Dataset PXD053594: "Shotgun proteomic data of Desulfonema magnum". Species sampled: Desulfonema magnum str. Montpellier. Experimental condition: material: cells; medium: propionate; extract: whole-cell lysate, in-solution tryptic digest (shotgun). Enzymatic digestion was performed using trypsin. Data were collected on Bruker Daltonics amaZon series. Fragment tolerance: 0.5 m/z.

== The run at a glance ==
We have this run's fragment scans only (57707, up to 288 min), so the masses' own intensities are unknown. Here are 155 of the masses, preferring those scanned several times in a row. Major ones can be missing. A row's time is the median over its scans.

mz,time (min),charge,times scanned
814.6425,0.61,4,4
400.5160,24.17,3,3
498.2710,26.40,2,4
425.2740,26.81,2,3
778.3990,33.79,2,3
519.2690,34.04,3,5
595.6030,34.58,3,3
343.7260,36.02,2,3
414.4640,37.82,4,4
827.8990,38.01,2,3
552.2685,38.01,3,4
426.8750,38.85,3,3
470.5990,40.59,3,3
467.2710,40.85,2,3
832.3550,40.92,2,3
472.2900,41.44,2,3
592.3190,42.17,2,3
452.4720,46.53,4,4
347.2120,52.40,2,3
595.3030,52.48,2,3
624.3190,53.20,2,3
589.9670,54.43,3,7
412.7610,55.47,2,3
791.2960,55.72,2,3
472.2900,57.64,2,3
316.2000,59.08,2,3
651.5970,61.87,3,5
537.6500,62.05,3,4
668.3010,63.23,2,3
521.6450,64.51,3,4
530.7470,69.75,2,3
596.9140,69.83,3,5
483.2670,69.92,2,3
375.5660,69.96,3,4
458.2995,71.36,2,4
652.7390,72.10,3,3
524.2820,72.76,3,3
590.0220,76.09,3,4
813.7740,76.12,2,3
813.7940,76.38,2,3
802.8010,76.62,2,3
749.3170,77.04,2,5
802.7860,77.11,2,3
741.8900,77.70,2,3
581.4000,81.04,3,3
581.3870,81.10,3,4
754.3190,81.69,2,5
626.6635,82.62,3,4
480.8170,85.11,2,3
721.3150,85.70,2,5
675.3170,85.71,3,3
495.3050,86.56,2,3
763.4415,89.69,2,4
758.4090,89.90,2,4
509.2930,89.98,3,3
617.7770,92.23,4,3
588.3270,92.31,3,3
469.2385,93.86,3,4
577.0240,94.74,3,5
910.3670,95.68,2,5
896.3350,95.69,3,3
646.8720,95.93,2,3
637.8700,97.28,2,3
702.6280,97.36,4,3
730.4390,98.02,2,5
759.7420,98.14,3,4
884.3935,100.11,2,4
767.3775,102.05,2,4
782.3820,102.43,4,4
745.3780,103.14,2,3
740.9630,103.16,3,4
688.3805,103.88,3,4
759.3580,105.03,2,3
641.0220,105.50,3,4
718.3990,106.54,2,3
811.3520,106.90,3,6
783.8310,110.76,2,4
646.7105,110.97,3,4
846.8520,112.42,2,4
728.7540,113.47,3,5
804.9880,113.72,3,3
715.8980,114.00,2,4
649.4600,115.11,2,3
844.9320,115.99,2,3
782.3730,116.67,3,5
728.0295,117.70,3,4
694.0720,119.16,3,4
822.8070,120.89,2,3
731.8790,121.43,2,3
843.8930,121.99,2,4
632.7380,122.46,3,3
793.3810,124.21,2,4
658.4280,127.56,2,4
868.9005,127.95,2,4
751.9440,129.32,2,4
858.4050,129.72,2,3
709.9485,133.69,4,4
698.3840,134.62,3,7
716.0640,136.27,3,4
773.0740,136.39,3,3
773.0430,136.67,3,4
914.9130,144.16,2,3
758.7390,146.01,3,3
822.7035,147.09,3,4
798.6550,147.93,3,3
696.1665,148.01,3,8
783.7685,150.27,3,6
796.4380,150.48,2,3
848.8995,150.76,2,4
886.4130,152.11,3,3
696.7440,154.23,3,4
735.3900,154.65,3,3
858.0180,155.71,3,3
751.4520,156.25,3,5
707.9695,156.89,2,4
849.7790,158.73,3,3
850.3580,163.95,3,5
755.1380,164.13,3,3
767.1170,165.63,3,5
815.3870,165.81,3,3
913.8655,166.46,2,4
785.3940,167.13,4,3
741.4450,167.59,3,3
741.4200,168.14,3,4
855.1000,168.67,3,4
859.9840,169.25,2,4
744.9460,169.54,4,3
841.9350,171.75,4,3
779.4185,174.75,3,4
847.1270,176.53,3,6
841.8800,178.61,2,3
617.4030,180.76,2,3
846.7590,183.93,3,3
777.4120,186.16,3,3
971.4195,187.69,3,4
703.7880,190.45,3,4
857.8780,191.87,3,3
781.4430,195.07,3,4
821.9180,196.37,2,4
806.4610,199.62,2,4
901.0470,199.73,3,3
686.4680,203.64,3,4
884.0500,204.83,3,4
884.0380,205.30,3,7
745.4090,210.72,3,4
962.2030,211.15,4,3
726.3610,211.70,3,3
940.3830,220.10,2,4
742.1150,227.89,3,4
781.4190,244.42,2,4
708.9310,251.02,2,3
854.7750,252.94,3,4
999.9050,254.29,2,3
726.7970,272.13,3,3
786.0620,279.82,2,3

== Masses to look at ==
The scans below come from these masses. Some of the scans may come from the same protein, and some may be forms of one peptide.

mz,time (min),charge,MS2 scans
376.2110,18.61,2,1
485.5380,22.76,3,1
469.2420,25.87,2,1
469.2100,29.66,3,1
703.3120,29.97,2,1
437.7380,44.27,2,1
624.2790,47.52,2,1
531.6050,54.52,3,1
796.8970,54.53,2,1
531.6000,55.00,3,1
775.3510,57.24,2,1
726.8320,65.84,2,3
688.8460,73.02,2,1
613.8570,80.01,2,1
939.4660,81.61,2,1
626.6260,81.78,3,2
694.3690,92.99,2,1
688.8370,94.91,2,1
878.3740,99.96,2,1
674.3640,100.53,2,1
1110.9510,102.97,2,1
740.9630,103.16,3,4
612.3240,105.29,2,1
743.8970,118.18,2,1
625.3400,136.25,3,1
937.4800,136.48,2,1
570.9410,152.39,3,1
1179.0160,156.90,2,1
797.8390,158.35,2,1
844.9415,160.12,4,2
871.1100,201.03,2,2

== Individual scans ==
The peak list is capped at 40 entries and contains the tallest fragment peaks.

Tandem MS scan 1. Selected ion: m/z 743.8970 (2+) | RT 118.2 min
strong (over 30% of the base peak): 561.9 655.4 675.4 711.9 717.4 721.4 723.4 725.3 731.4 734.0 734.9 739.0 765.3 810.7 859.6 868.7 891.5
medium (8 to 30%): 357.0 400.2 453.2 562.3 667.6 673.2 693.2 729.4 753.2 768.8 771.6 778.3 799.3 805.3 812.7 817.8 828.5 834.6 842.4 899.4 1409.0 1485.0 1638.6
Fragment ions: y4 = 562.3, y5 = 675.4, y7 = 859.6, b4 = 357.0, b9 = 812.7, y6-NH3 = 729.4, y7-NH3 = 842.4, b8-H2O = 723.4, prec-H2O 2+ = 734.9
Call: IGDALASLALEEER [favoured, 65%]

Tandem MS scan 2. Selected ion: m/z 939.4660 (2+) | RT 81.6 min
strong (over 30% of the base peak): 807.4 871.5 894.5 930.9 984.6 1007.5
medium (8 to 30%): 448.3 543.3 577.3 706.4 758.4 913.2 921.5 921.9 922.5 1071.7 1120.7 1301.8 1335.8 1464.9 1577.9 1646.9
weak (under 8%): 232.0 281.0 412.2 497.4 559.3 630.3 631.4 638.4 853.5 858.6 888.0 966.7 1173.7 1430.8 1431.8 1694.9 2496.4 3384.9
Fragment ions: y4 = 448.3, y5 = 577.3, y6 = 706.4, y7 = 807.4, y8 = 894.5, y9 = 1007.5, y10 = 1120.7, y12 = 1335.8, y13 = 1464.9, y14 = 1577.9, b5 = 543.3, b6 = 630.3, b7 = 758.4, b8 = 871.5, b9 = 984.6, b10 = 1071.7, b12 = 1301.8, b13 = 1430.8, b15 = 1646.9, y5-H2O = 559.3, b8-H2O = 853.5, b9-H2O = 966.7, prec-H2O 2+ = 930.9, b13 13C = 1431.8
Call: GKDIESQLLSTEESEGR [secure, 99%]

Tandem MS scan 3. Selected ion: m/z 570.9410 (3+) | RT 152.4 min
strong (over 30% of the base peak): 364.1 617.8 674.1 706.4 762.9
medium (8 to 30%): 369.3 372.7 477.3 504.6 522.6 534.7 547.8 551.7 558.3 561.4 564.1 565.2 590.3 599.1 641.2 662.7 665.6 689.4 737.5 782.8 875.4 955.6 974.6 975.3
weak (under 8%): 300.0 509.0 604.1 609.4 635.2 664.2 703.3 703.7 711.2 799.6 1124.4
Fragment ions: y3 = 364.1, y4 = 477.3, y5 = 590.3, y6 = 737.5, y11 2+ = 599.1, y12 2+ = 662.7, y13 2+ = 706.4, y14 2+ = 762.9, b7 = 703.3, b9 = 875.4, b10 = 974.6, b12 2+ = 617.8, b13 2+ = 674.1, b15 2+ = 782.8, b13-H2O 2+ = 665.6, y6 2+ or b4-H2O = 369.3, b11 2+ or y10-H2O 2+ = 561.4, prec-H2O 3+ = 565.2
Call: DALSQGMDGVFLLGC[Carbamidomethyl]K [secure, 99%]

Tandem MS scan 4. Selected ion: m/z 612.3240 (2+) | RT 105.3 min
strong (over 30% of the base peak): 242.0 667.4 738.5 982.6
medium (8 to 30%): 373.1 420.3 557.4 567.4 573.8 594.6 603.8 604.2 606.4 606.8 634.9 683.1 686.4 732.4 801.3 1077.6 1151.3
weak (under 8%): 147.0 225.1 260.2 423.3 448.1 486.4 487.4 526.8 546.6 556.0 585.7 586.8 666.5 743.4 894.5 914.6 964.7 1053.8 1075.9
Fragment ions: y1 = 147.0, y2 = 260.2, y3 = 423.3, y5 = 667.4, y6 = 738.5, y8 = 982.6, y9 2+ = 556.0, b2 = 242.0, b3 = 373.1, b4 = 486.4, b5 = 557.4, b6 = 686.4, b7 = 801.3, b9 = 1077.6, b2-NH3 = 225.1, prec-NH3 2+ = 604.2
Call: LQMLAEDYLK [secure, 99%]

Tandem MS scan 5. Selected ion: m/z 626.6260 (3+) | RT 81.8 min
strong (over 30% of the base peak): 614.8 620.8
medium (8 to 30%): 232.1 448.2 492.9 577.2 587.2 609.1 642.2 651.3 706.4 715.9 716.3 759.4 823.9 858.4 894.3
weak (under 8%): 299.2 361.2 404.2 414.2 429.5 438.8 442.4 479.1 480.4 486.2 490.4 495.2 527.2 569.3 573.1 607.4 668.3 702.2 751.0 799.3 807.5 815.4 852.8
Same neutral mass as scan 2, in a different charge state and at about the same time. Shared peaks include that scan's y4, y5, y6 and y8.
Fragment ions: y2 = 232.1, y3 = 361.2, y4 = 448.2, y5 = 577.2, y6 = 706.4, y7 2+ = 404.2, y8 = 894.3, y12 2+ = 668.3, b4 = 414.2, b9 2+ = 492.9, b11 2+ = 587.2, b12 2+ = 651.3, b13 2+ = 716.3, b14 2+ = 759.4, b15 2+ = 823.9, y8-H2O 2+ = 438.8, y9-H2O 2+ = 495.2, b10-H2O 2+ = 527.2, prec-H2O 3+ = 620.8
Call: GKDIESQLLSTEESEGR [secure, 99%]

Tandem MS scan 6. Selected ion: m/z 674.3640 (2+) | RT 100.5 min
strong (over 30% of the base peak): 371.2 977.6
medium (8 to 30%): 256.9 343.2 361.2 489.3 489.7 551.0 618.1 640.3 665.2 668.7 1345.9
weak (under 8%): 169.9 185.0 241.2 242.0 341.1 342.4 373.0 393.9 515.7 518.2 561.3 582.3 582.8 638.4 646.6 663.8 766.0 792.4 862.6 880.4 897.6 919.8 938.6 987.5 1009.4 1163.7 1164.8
Fragment ions: y3 = 361.2, y5 = 561.3, y8 = 880.4, y9 = 977.6, y9 2+ = 489.7, y11 = 1163.7, y11 2+ = 582.3, y12 2+ = 618.1, b2 = 185.0, b4 = 371.2, b7 = 640.3, b10 = 987.5, y8-H2O = 862.6, a4 or y3-H2O = 343.2, prec-H2O 2+ = 665.2
Call: IAGEPGDFTVTLK [secure, 99%]

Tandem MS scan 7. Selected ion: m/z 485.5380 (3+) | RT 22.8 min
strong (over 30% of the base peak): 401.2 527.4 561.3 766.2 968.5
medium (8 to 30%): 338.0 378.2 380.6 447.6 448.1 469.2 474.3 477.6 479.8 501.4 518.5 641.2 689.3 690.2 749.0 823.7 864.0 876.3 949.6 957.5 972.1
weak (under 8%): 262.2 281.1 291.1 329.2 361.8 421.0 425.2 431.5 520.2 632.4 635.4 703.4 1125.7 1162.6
Fragment ions: y3 = 401.2, y4 = 561.3, y4 2+ = 281.1, y6 = 689.3, b5 = 635.4, b6 = 766.2, b8 2+ = 447.6, b9 2+ = 527.4, b8-H2O = 876.3, prec-H2O 3+ = 479.8
Call: RC[Carbamidomethyl]GTC[Carbamidomethyl]MGAC[Carbamidomethyl]PER [secure, 99%]

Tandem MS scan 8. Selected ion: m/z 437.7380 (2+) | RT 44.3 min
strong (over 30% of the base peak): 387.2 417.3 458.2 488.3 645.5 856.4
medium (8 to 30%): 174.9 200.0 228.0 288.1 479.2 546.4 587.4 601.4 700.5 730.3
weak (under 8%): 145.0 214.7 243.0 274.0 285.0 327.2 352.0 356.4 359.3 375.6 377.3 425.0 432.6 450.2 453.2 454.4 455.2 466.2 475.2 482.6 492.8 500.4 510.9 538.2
Fragment ions: y2 = 288.1, y3 = 417.3, y4 = 488.3, y5 = 601.4, y6 = 730.3, b2 = 145.0, b3 = 274.0, b4 = 387.2, b5 = 458.2, b6 = 587.4, b7 = 700.5, a4 = 359.3
Call: GSELAEIR [secure, 99%]

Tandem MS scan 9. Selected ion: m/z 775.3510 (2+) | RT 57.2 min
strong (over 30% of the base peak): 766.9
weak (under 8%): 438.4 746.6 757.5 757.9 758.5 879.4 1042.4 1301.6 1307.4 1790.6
Fragment ions: y7 = 879.4, b10-NH3 = 1301.6
Call: QHELYLQYNEGR [uncertain, 60%]

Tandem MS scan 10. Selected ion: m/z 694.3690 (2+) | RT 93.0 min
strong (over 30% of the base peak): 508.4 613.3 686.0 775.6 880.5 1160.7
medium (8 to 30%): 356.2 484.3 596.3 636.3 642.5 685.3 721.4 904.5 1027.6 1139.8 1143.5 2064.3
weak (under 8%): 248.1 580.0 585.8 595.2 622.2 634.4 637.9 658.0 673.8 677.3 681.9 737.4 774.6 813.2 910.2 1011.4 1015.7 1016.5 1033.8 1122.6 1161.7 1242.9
Fragment ions: y2 = 248.1, y4 = 508.4, y7 = 775.6, y8 = 904.5, y10 = 1160.7, b3 = 356.2, b4 = 484.3, b5 = 613.3, b8 = 880.5, b9 = 1027.6, y10-NH3 = 1143.5, b5-H2O = 595.2, b5-NH3 = 596.3, b10-H2O = 1122.6, prec-H2O 2+ = 685.3, y10 13C = 1161.7
Call: NIQQEPGIFLTK [secure, 99%]

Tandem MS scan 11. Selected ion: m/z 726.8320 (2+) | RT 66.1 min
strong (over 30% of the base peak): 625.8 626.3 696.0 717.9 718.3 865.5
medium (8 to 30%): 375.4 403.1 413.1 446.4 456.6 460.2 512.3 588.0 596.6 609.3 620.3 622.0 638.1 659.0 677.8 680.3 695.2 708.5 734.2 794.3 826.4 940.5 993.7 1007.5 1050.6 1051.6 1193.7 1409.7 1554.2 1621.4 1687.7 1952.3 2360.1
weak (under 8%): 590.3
Fragment ions: y3 = 375.4, y4 = 446.4, y5 = 609.3, y6 = 680.3, y7 = 794.3, y8 = 865.5, y9 = 993.7, y10 = 1050.6, y11 2+ = 590.3, y12 2+ = 625.8, b4 = 403.1, b5 = 460.2, b6 = 588.0, b10 = 1007.5, b12 = 1193.7, b9-H2O = 826.4, prec-H2O 2+ = 717.9, y10 13C = 1051.6
Call: TTAEGQANAYADLK [secure, 99%]

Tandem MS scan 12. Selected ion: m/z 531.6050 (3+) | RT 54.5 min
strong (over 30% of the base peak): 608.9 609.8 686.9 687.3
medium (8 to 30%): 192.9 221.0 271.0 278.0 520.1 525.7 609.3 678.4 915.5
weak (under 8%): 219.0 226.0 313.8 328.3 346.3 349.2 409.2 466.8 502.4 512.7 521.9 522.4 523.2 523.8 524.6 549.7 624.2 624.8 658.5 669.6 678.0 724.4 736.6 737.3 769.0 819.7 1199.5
Fragment ions: y3 = 346.3, y8 2+ = 466.8, y10 2+ = 608.9, y11 2+ = 658.5, y12 2+ = 686.9, y13 3+ = 512.7, b2 = 221.0, b3 = 278.0, b9 2+ = 502.4, b11 2+ = 624.2, y3-H2O = 328.3, y8-NH3 = 915.5, y10-NH3 = 1199.5, y12-H2O 2+ = 678.0, a2 = 192.9, a4 = 349.2, prec-H2O 3+ = 525.7
Call: GYGVFHLNDEDKAK [secure, 99%]

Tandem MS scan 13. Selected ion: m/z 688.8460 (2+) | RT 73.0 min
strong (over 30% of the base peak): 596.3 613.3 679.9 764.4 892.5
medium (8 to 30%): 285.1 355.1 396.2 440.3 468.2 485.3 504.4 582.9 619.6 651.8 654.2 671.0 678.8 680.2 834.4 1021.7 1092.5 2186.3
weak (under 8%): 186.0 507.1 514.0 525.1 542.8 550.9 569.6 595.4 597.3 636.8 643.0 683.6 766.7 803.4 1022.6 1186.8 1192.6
Fragment ions: y4 = 504.4, y6 = 764.4, y8 = 892.5, y9 = 1021.7, y10 = 1092.5, b2 = 186.0, b3 = 285.1, b5 = 485.3, b7 = 613.3, b5-NH3 = 468.2, b6-NH3 = 525.1, b7-H2O = 595.4, y11 2+ or b7-NH3 = 596.3, prec-H2O 2+ = 679.9, y9 13C = 1022.6
Call: NAVAEGAPYDLTR [secure, 99%]

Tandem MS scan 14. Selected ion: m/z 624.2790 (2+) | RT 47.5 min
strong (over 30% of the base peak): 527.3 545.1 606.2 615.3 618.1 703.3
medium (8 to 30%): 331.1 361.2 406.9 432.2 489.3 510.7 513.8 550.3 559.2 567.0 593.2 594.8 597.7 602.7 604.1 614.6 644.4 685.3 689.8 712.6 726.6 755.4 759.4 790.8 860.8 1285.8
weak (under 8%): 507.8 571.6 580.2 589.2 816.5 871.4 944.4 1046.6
Fragment ions: y3 = 361.2, y5 = 489.3, y6 = 604.1, y7 = 703.3, y11 2+ = 567.0, b3 = 331.1, b5 = 545.1, b6 = 644.4, b7 = 759.4, b10 = 944.4, y7-H2O = 685.3, b5-H2O = 527.3, b4 or y4 = 432.2, prec-H2O 2+ = 615.3
Call: DNTTIVDGAGER [secure, 99%]

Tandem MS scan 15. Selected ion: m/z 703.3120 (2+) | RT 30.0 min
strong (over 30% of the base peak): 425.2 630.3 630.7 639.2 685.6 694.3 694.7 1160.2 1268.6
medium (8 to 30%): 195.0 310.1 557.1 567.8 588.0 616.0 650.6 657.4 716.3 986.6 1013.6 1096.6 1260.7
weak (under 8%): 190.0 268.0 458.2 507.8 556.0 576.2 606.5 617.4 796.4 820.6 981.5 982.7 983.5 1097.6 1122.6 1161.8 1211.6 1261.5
Fragment ions: y7 = 981.5, y8 = 1096.6, y9 = 1211.6, y9 2+ = 606.5, y10 = 1268.6, b2 = 195.0, b3 = 310.1, b4 = 425.2, b5 = 588.0, b6 = 716.3, b8 = 1013.6, b9 = 1160.2, b10 2+ = 630.3, prec-H2O 2+ = 694.3, y8 13C = 1097.6
Call: HGDDYQC[Carbamidomethyl]HFVK [secure, 99%]

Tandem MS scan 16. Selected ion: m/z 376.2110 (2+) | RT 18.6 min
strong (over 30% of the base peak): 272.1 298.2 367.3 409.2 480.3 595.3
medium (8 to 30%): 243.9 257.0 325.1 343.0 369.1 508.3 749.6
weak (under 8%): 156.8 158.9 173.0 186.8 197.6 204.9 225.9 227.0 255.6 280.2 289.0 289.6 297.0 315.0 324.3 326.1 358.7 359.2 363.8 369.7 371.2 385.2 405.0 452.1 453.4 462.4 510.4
Fragment ions: y2 = 272.1, y3 = 409.2, y4 = 508.3, y5 = 595.3, y5 2+ = 298.2, b3 = 243.9, b4 = 343.0, b5 = 480.3, b3-H2O = 225.9, b4-H2O = 325.1, prec-H2O 2+ = 367.3
Call: GVSVHPR [probable, 95%]

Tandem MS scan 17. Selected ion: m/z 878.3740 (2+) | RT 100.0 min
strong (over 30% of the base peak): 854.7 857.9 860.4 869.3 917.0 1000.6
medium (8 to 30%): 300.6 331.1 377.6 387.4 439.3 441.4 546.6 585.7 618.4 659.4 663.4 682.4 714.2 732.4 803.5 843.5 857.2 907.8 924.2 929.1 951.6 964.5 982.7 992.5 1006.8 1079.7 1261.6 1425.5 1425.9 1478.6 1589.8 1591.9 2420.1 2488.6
Fragment ions: y3 = 331.1, y6 = 546.6, y8 = 732.4, y10 = 992.5, y11 = 1079.7, b14 = 1425.5, y5-H2O = 441.4, y9-H2O = 843.5, b6-H2O = 659.4, b15-H2O = 1478.6, prec-H2O 2+ = 869.3
Call: SMTIDESMEDASGAALK [probable, 90%]

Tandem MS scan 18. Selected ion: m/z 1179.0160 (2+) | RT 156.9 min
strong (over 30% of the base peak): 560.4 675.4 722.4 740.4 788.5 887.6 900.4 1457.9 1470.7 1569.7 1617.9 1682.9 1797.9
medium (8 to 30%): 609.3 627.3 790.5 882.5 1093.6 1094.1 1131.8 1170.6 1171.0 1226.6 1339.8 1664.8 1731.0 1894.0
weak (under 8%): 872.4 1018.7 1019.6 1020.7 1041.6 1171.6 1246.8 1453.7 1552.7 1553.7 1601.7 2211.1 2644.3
Fragment ions: y5 = 560.4, y6 = 675.4, y7 = 788.5, y8 = 887.6, y9 = 1018.7, y10 = 1131.8, y11 = 1246.8, y13 = 1457.9, y14 = 1617.9, y15 = 1731.0, y16 = 1894.0, b5 = 627.3, b6 = 740.4, b7 = 900.4, b10 = 1226.6, b11 = 1339.8, b12 = 1470.7, b13 = 1569.7, b14 = 1682.9, b15 = 1797.9, b19 = 2211.1, b5-H2O = 609.3, b6-H2O = 722.4, b7-H2O = 882.5, b9-H2O = 1093.6, b12-NH3 = 1453.7, b13-NH3 = 1552.7, b14-H2O = 1664.8, a7 = 872.4, prec-NH3 2+ = 1171.0, b13-NH3 13C = 1553.7
Call: TAC[Carbamidomethyl]MYIC[Carbamidomethyl]PNDLMVLDPNAMK [secure, 99%]

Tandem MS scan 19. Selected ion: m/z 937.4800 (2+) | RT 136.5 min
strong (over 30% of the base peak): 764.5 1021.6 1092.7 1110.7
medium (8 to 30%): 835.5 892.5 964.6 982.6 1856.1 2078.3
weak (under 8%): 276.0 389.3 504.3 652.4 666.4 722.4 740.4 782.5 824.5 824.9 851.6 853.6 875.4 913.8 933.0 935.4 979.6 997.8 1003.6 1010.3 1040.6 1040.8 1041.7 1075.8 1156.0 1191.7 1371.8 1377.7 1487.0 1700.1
Compared with scan 13, this peptide measures about 497.27 Da heavier. The peaks in common include scan 13's y4, y6, y8, y9 and y10. Moved by the same mass: scan 13's b3 to 782.5 (b8 here), b5 to 982.6 (b10 here), b7 to 1110.7 (b12 here).
Fragment ions: y3 = 389.3, y4 = 504.3, y6 = 764.5, y7 = 835.5, y8 = 892.5, y9 = 1021.6, y10 = 1092.7, y11 = 1191.7, b8 = 782.5, b9 = 853.6, b10 = 982.6, b12 = 1110.7, b17 = 1700.1, y8-NH3 = 875.4, y9-H2O = 1003.6, b7-NH3 = 666.4, b10-H2O = 964.6
Call: IISIANAVAEGAPYDLTR [secure, 99%]

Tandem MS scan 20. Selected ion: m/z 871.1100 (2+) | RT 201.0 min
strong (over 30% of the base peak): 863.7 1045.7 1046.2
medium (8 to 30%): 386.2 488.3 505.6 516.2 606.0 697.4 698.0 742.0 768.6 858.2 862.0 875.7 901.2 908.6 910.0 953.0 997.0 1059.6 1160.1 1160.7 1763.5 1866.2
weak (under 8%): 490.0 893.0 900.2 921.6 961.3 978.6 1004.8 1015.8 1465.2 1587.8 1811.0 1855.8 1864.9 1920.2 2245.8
Fragment ions: no assignments
Call: not identified

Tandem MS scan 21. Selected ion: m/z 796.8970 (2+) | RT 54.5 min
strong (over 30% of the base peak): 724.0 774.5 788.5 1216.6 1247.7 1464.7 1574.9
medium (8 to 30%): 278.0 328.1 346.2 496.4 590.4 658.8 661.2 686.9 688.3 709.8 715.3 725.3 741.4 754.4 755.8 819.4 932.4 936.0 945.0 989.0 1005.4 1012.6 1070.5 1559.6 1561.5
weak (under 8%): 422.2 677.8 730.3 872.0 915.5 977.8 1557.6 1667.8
The same neutral mass as scan 12, at another charge and at about the same time. The peaks in common include scan 12's b3, y3 and y12 2+.
Fragment ions: y3 = 346.2, y5 = 590.4, y7 = 819.4, y8 = 932.4, y10 = 1216.6, y12 2+ = 686.9, b3 = 278.0, b6 = 661.2, b7 = 774.5, b11 = 1247.7, b13 2+ = 724.0, y3-H2O = 328.1, y8-NH3 = 915.5, y12-H2O 2+ = 677.8, a5 = 496.4, y6-NH3 or b12 2+ = 688.3
Call: GYGVFHLNDEDKAK [secure, 99%]

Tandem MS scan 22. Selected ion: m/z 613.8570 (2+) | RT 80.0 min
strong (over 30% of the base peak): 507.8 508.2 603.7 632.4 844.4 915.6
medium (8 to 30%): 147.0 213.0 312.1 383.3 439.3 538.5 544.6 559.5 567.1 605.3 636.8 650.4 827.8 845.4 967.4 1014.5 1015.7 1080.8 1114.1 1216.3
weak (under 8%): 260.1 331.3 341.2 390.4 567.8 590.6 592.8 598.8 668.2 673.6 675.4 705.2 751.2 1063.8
Fragment ions: y1 = 147.0, y2 = 260.1, y3 = 331.3, y5 = 559.5, y6 = 673.6, y8 = 844.4, y9 = 915.6, y10 = 1014.5, y10 2+ = 507.8, b2 = 213.0, b3 = 312.1, b4 = 383.3, b7 = 668.2, b10 = 967.4, b11 = 1080.8, b7-H2O = 650.4, b11-NH3 = 1063.8, y8 13C = 845.4
Call: LVVAGNNPMAIK [secure, 99%]

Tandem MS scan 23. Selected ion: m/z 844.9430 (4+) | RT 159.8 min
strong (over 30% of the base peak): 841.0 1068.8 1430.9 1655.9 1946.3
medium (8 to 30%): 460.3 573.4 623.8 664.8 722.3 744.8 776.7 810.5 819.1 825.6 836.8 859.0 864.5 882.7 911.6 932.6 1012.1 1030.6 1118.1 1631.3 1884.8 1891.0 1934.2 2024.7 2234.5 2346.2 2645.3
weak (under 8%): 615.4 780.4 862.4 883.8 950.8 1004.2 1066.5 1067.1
Fragment ions: y4 = 460.3, y5 = 573.4, y12 2+ = 664.8, y13 2+ = 722.3, y15 = 1655.9, y20 2+ = 1066.5, y22 = 2346.2, b11 2+ = 623.8, b13 = 1430.9, b14 2+ = 744.8, b18 = 1934.2, b29 3+ = 1030.6, y8 or b8 = 932.6
Call: SAFREDLIVLTNAGYAVIDGHTTQAC[Carbamidomethyl]LDGLR [probable, 90%]

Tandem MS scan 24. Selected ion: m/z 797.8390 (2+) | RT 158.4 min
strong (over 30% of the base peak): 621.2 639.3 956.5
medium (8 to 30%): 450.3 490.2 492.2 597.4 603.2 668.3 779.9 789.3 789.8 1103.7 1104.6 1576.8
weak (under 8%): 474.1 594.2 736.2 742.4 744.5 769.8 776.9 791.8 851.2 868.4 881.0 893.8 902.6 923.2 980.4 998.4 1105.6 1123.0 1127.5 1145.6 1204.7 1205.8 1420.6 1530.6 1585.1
Fragment ions: y3 = 450.3, y4 = 597.4, y5 = 744.5, y7 = 956.5, y8 = 1103.7, y9 = 1204.7, y9 2+ = 603.2, y10 2+ = 668.3, b5 = 492.2, b6 = 639.3, b9 = 998.4, b10 = 1145.6, b12 = 1420.6, b5-H2O = 474.1, b6-H2O = 621.2, b9-H2O = 980.4, b10-H2O = 1127.5, prec-NH3 2+ = 789.8, y8 13C = 1104.6
Call: SGDMTFPDFFFQR [secure, 99%]

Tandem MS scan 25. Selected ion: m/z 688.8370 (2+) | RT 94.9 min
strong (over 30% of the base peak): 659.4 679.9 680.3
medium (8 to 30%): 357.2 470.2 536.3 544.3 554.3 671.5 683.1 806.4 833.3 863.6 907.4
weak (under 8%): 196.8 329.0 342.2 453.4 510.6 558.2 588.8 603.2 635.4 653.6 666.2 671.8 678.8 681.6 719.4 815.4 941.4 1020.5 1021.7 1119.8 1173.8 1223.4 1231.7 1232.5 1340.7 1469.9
Fragment ions: y5 = 544.3, y6 = 659.4, y7 = 806.4, y8 = 907.4, y9 = 1020.5, b3 = 357.2, b4 = 470.2, b7 = 833.3, y11-NH3 = 1231.7, b4-NH3 = 453.4, b5-NH3 = 554.3, b7-H2O = 815.4, prec-H2O 2+ = 679.9, y9 13C = 1021.7
Call: QDILTFDPNGEK [probable, 90%]

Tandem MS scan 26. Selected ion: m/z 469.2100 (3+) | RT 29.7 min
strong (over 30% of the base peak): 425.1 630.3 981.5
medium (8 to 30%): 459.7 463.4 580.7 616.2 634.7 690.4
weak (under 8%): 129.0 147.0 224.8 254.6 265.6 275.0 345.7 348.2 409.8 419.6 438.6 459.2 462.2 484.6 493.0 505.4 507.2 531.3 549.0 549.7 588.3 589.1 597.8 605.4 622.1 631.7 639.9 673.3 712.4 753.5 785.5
The same neutral mass as scan 15, in a different charge state and at about the same time. The peaks in common include scan 15's b4, b5, b10 2+ and y7.
Fragment ions: y1 = 147.0, y4 2+ = 265.6, y5 = 690.4, y5 2+ = 345.7, y6 2+ = 409.8, y7 = 981.5, y8 2+ = 549.0, y10 2+ = 634.7, b4 = 425.1, b5 = 588.3, b7 2+ = 438.6, b8 2+ = 507.2, b9 2+ = 580.7, b10 2+ = 630.3, y1-H2O = 129.0, y5-NH3 = 673.3, prec-H2O 3+ = 463.4
Call: HGDDYQC[Carbamidomethyl]HFVK [secure, 99%]

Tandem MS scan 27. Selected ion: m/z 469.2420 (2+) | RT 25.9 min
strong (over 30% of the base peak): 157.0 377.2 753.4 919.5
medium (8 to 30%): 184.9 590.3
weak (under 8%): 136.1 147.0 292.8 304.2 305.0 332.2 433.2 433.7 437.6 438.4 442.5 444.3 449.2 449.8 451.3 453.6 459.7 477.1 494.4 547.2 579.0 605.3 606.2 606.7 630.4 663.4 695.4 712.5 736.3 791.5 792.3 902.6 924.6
Fragment ions: y1 = 147.0, y3 = 332.2, y5 = 590.3, y6 = 753.4, y6 2+ = 377.2, b2 = 184.9, b4 = 477.1, b6 = 663.4, b7 = 791.5, y6-NH3 = 736.3, a2 = 157.0
Call: AIYEEGQK [secure, 99%]

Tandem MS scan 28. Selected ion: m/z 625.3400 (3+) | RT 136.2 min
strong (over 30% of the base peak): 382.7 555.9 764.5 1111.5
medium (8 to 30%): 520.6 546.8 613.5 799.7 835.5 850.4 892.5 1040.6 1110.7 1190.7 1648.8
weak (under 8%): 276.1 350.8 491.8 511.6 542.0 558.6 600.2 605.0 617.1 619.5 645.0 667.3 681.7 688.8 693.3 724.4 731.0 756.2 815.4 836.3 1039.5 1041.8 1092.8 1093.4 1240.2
Same neutral mass as scan 19, in a different charge state and at about the same time. The peaks in common include scan 19's b12, y6, y7 and y8.
Fragment ions: y2 = 276.1, y5 = 667.3, y6 = 764.5, y6 2+ = 382.7, y7 = 835.5, y8 = 892.5, y13 2+ = 688.8, y14 2+ = 724.4, b10 2+ = 491.8, b11 = 1039.5, b11 2+ = 520.6, b12 = 1110.7, b12 2+ = 555.9, b16 2+ = 799.7, b17 2+ = 850.4, y16-H2O 2+ = 815.4, b13-NH3 = 1190.7, y10 2+ or b12-H2O 2+ = 546.8, prec-H2O 3+ = 619.5
Call: IISIANAVAEGAPYDLTR [secure, 99%]

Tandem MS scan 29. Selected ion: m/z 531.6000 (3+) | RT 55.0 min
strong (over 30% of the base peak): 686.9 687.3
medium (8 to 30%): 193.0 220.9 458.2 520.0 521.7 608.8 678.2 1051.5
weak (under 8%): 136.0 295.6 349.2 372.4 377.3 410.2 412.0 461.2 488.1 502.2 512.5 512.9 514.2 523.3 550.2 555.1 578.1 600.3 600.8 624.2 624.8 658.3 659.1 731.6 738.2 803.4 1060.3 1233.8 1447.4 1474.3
The same precursor as scan 12 and at about the same time. Shared peaks include that scan's b2, b9 2+, b11 2+, y10 2+, y12 2+ and y13 3+.
Fragment ions: y4 = 461.2, y7 2+ = 410.2, y10 2+ = 608.8, y12 2+ = 686.9, y13 3+ = 512.9, b2 = 220.9, b4 = 377.3, b9 2+ = 502.2, b11 2+ = 624.2, y9-H2O = 1051.5, a2 = 193.0, a4 = 349.2, y12-H2O 2+ or y12-NH3 2+ = 678.2, immonium Y = 136.0
Call: GYGVFHLNDEDKAK [secure, 99%]

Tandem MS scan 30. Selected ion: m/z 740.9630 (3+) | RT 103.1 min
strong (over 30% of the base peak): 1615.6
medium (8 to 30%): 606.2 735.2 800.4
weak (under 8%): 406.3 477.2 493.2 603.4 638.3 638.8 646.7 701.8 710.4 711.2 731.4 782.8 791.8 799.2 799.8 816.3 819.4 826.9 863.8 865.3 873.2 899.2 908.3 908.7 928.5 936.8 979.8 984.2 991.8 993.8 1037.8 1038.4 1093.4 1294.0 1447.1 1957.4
Fragment ions: y3 = 406.3, y4 = 493.2, y6 = 800.4, y12 = 1615.6, y14 2+ = 936.8, y15 2+ = 993.8, b4 = 477.2, b5 = 606.2, b10 2+ = 646.7, b11 2+ = 711.2, b14 2+ = 908.3, b16 2+ = 1037.8, y13-H2O 2+ = 863.8, prec-H2O 3+ = 735.2
Call: AYNQEPDQC[Carbamidomethyl]WEC[Carbamidomethyl]FSC[Carbamidomethyl]VK [secure, 99%]

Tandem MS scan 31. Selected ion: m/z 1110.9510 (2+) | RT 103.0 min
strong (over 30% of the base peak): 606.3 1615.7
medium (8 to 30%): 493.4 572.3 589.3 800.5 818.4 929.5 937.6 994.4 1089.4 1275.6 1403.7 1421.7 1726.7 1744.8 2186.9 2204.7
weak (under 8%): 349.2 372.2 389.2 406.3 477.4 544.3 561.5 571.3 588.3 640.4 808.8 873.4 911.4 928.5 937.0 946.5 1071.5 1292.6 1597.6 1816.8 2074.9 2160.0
The same neutral mass as scan 30, in a different charge state and at about the same time. Shared peaks include scan 30's b4, b5, y3, y4, y12 and y14 2+.
Fragment ions: y3 = 406.3, y4 = 493.4, y5 = 640.4, y7 = 929.5, y9 = 1275.6, y10 = 1403.7, y12 = 1615.7, y13 = 1744.8, y14 2+ = 937.0, b3 = 349.2, b4 = 477.4, b5 = 606.3, b7 = 818.4, b8 = 946.5, b10 = 1292.6, b11 = 1421.7, b16 = 2074.9, y3-NH3 = 389.2, y7-H2O = 911.4, y12-H2O = 1597.6, y13-H2O = 1726.7, b5-H2O = 588.3, b5-NH3 = 589.3, b8-H2O = 928.5, b9-NH3 = 1089.4, y6 or b7-H2O = 800.5
Call: AYNQEPDQC[Carbamidomethyl]WEC[Carbamidomethyl]FSC[Carbamidomethyl]VK [secure, 99%]

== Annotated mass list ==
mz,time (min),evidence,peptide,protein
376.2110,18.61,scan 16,GVSVHPR,qmoB
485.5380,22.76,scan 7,RC[Carbamidomethyl]GTC[Carbamidomethyl]MGAC[Carbamidomethyl]PER,qmoB
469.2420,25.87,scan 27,AIYEEGQK,groL
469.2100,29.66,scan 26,HGDDYQC[Carbamidomethyl]HFVK,qmoB
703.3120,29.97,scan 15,HGDDYQC[Carbamidomethyl]HFVK,qmoB
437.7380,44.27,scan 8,GSELAEIR,qmoB
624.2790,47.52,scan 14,DNTTIVDGAGER,groL
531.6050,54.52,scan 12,GYGVFHLNDEDKAK,Formylmethanofuran dehydrogenase subunit E domain-containing protein (A0A975BQA2)
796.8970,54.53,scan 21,GYGVFHLNDEDKAK,Formylmethanofuran dehydrogenase subunit E domain-containing protein (A0A975BQA2)
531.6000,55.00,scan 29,GYGVFHLNDEDKAK,Formylmethanofuran dehydrogenase subunit E domain-containing protein (A0A975BQA2)
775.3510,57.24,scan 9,QHELYLQYNEGR (uncertain),"qmoB, if the peptide is right"
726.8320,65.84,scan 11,TTAEGQANAYADLK,aprB
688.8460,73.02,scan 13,NAVAEGAPYDLTR,Formylmethanofuran dehydrogenase subunit E domain-containing protein (A0A975BQA2)
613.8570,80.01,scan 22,LVVAGNNPMAIK,groL
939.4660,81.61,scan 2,GKDIESQLLSTEESEGR,aprB
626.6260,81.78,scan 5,GKDIESQLLSTEESEGR,aprB
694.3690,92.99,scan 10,NIQQEPGIFLTK,qmoB
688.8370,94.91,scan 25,QDILTFDPNGEK,qmoB
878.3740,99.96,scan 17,SMTIDESMEDASGAALK,qmoB
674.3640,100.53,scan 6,IAGEPGDFTVTLK,qmoB
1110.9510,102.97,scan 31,AYNQEPDQC[Carbamidomethyl]WEC[Carbamidomethyl]FSC[Carbamidomethyl]VK,aprB
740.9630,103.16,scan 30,AYNQEPDQC[Carbamidomethyl]WEC[Carbamidomethyl]FSC[Carbamidomethyl]VK,aprB
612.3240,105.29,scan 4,LQMLAEDYLK,qmoB
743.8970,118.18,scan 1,IGDALASLALEEER (uncertain),"qmoB, if the peptide is right"
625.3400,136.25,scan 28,IISIANAVAEGAPYDLTR,Formylmethanofuran dehydrogenase subunit E domain-containing protein (A0A975BQA2)
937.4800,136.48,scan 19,IISIANAVAEGAPYDLTR,Formylmethanofuran dehydrogenase subunit E domain-containing protein (A0A975BQA2)
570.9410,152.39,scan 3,DALSQGMDGVFLLGC[Carbamidomethyl]K,qmoB
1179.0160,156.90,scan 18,TAC[Carbamidomethyl]MYIC[Carbamidomethyl]PNDLMVLDPNAMK,aprB
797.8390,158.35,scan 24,SGDMTFPDFFFQR,qmoB
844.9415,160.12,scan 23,SAFREDLIVLTNAGYAVIDGHTTQAC[Carbamidomethyl]LDGLR,Formylmethanofuran dehydrogenase subunit E domain-containing protein (A0A975BQA2)
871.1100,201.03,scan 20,unknown,-

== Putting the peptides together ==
- Scans 2, 5, 11, 18, 30 and 31: 4 peptides of Adenylylsulfate reductase, subunit beta (aprB, A0A975BTT8). These scans cover residues 19-55 and 106-136 of its 145 residues.
- Scans 3, 4, 6, 7, 8, 10, 15, 16, 17, 24, 25 and 26: 11 peptides of Quinone interacting membrane bound oxidoreductase, subunit B (qmoB, A0A975BTP3). These scans cover residues 117-126, 231-243, 287-298, 417-428, 522-538, 549-568, 601-612 and 691-725 of its 778 residues. Scans 1 and 9 may belong here too.
- Scans 12, 13, 19, 21, 23, 28 and 29: 4 peptides of Formylmethanofuran dehydrogenase subunit E domain-containing protein (dnm_057640, A0A975BQA2). These scans cover residues 67-97, 193-210 and 271-284 of its 398 residues.
- Scans 14, 22 and 27: 3 peptides of Chaperonin GroEL (groL, A0A975BVW0). These scans cover residues 97-116 and 327-338 of its 548 residues.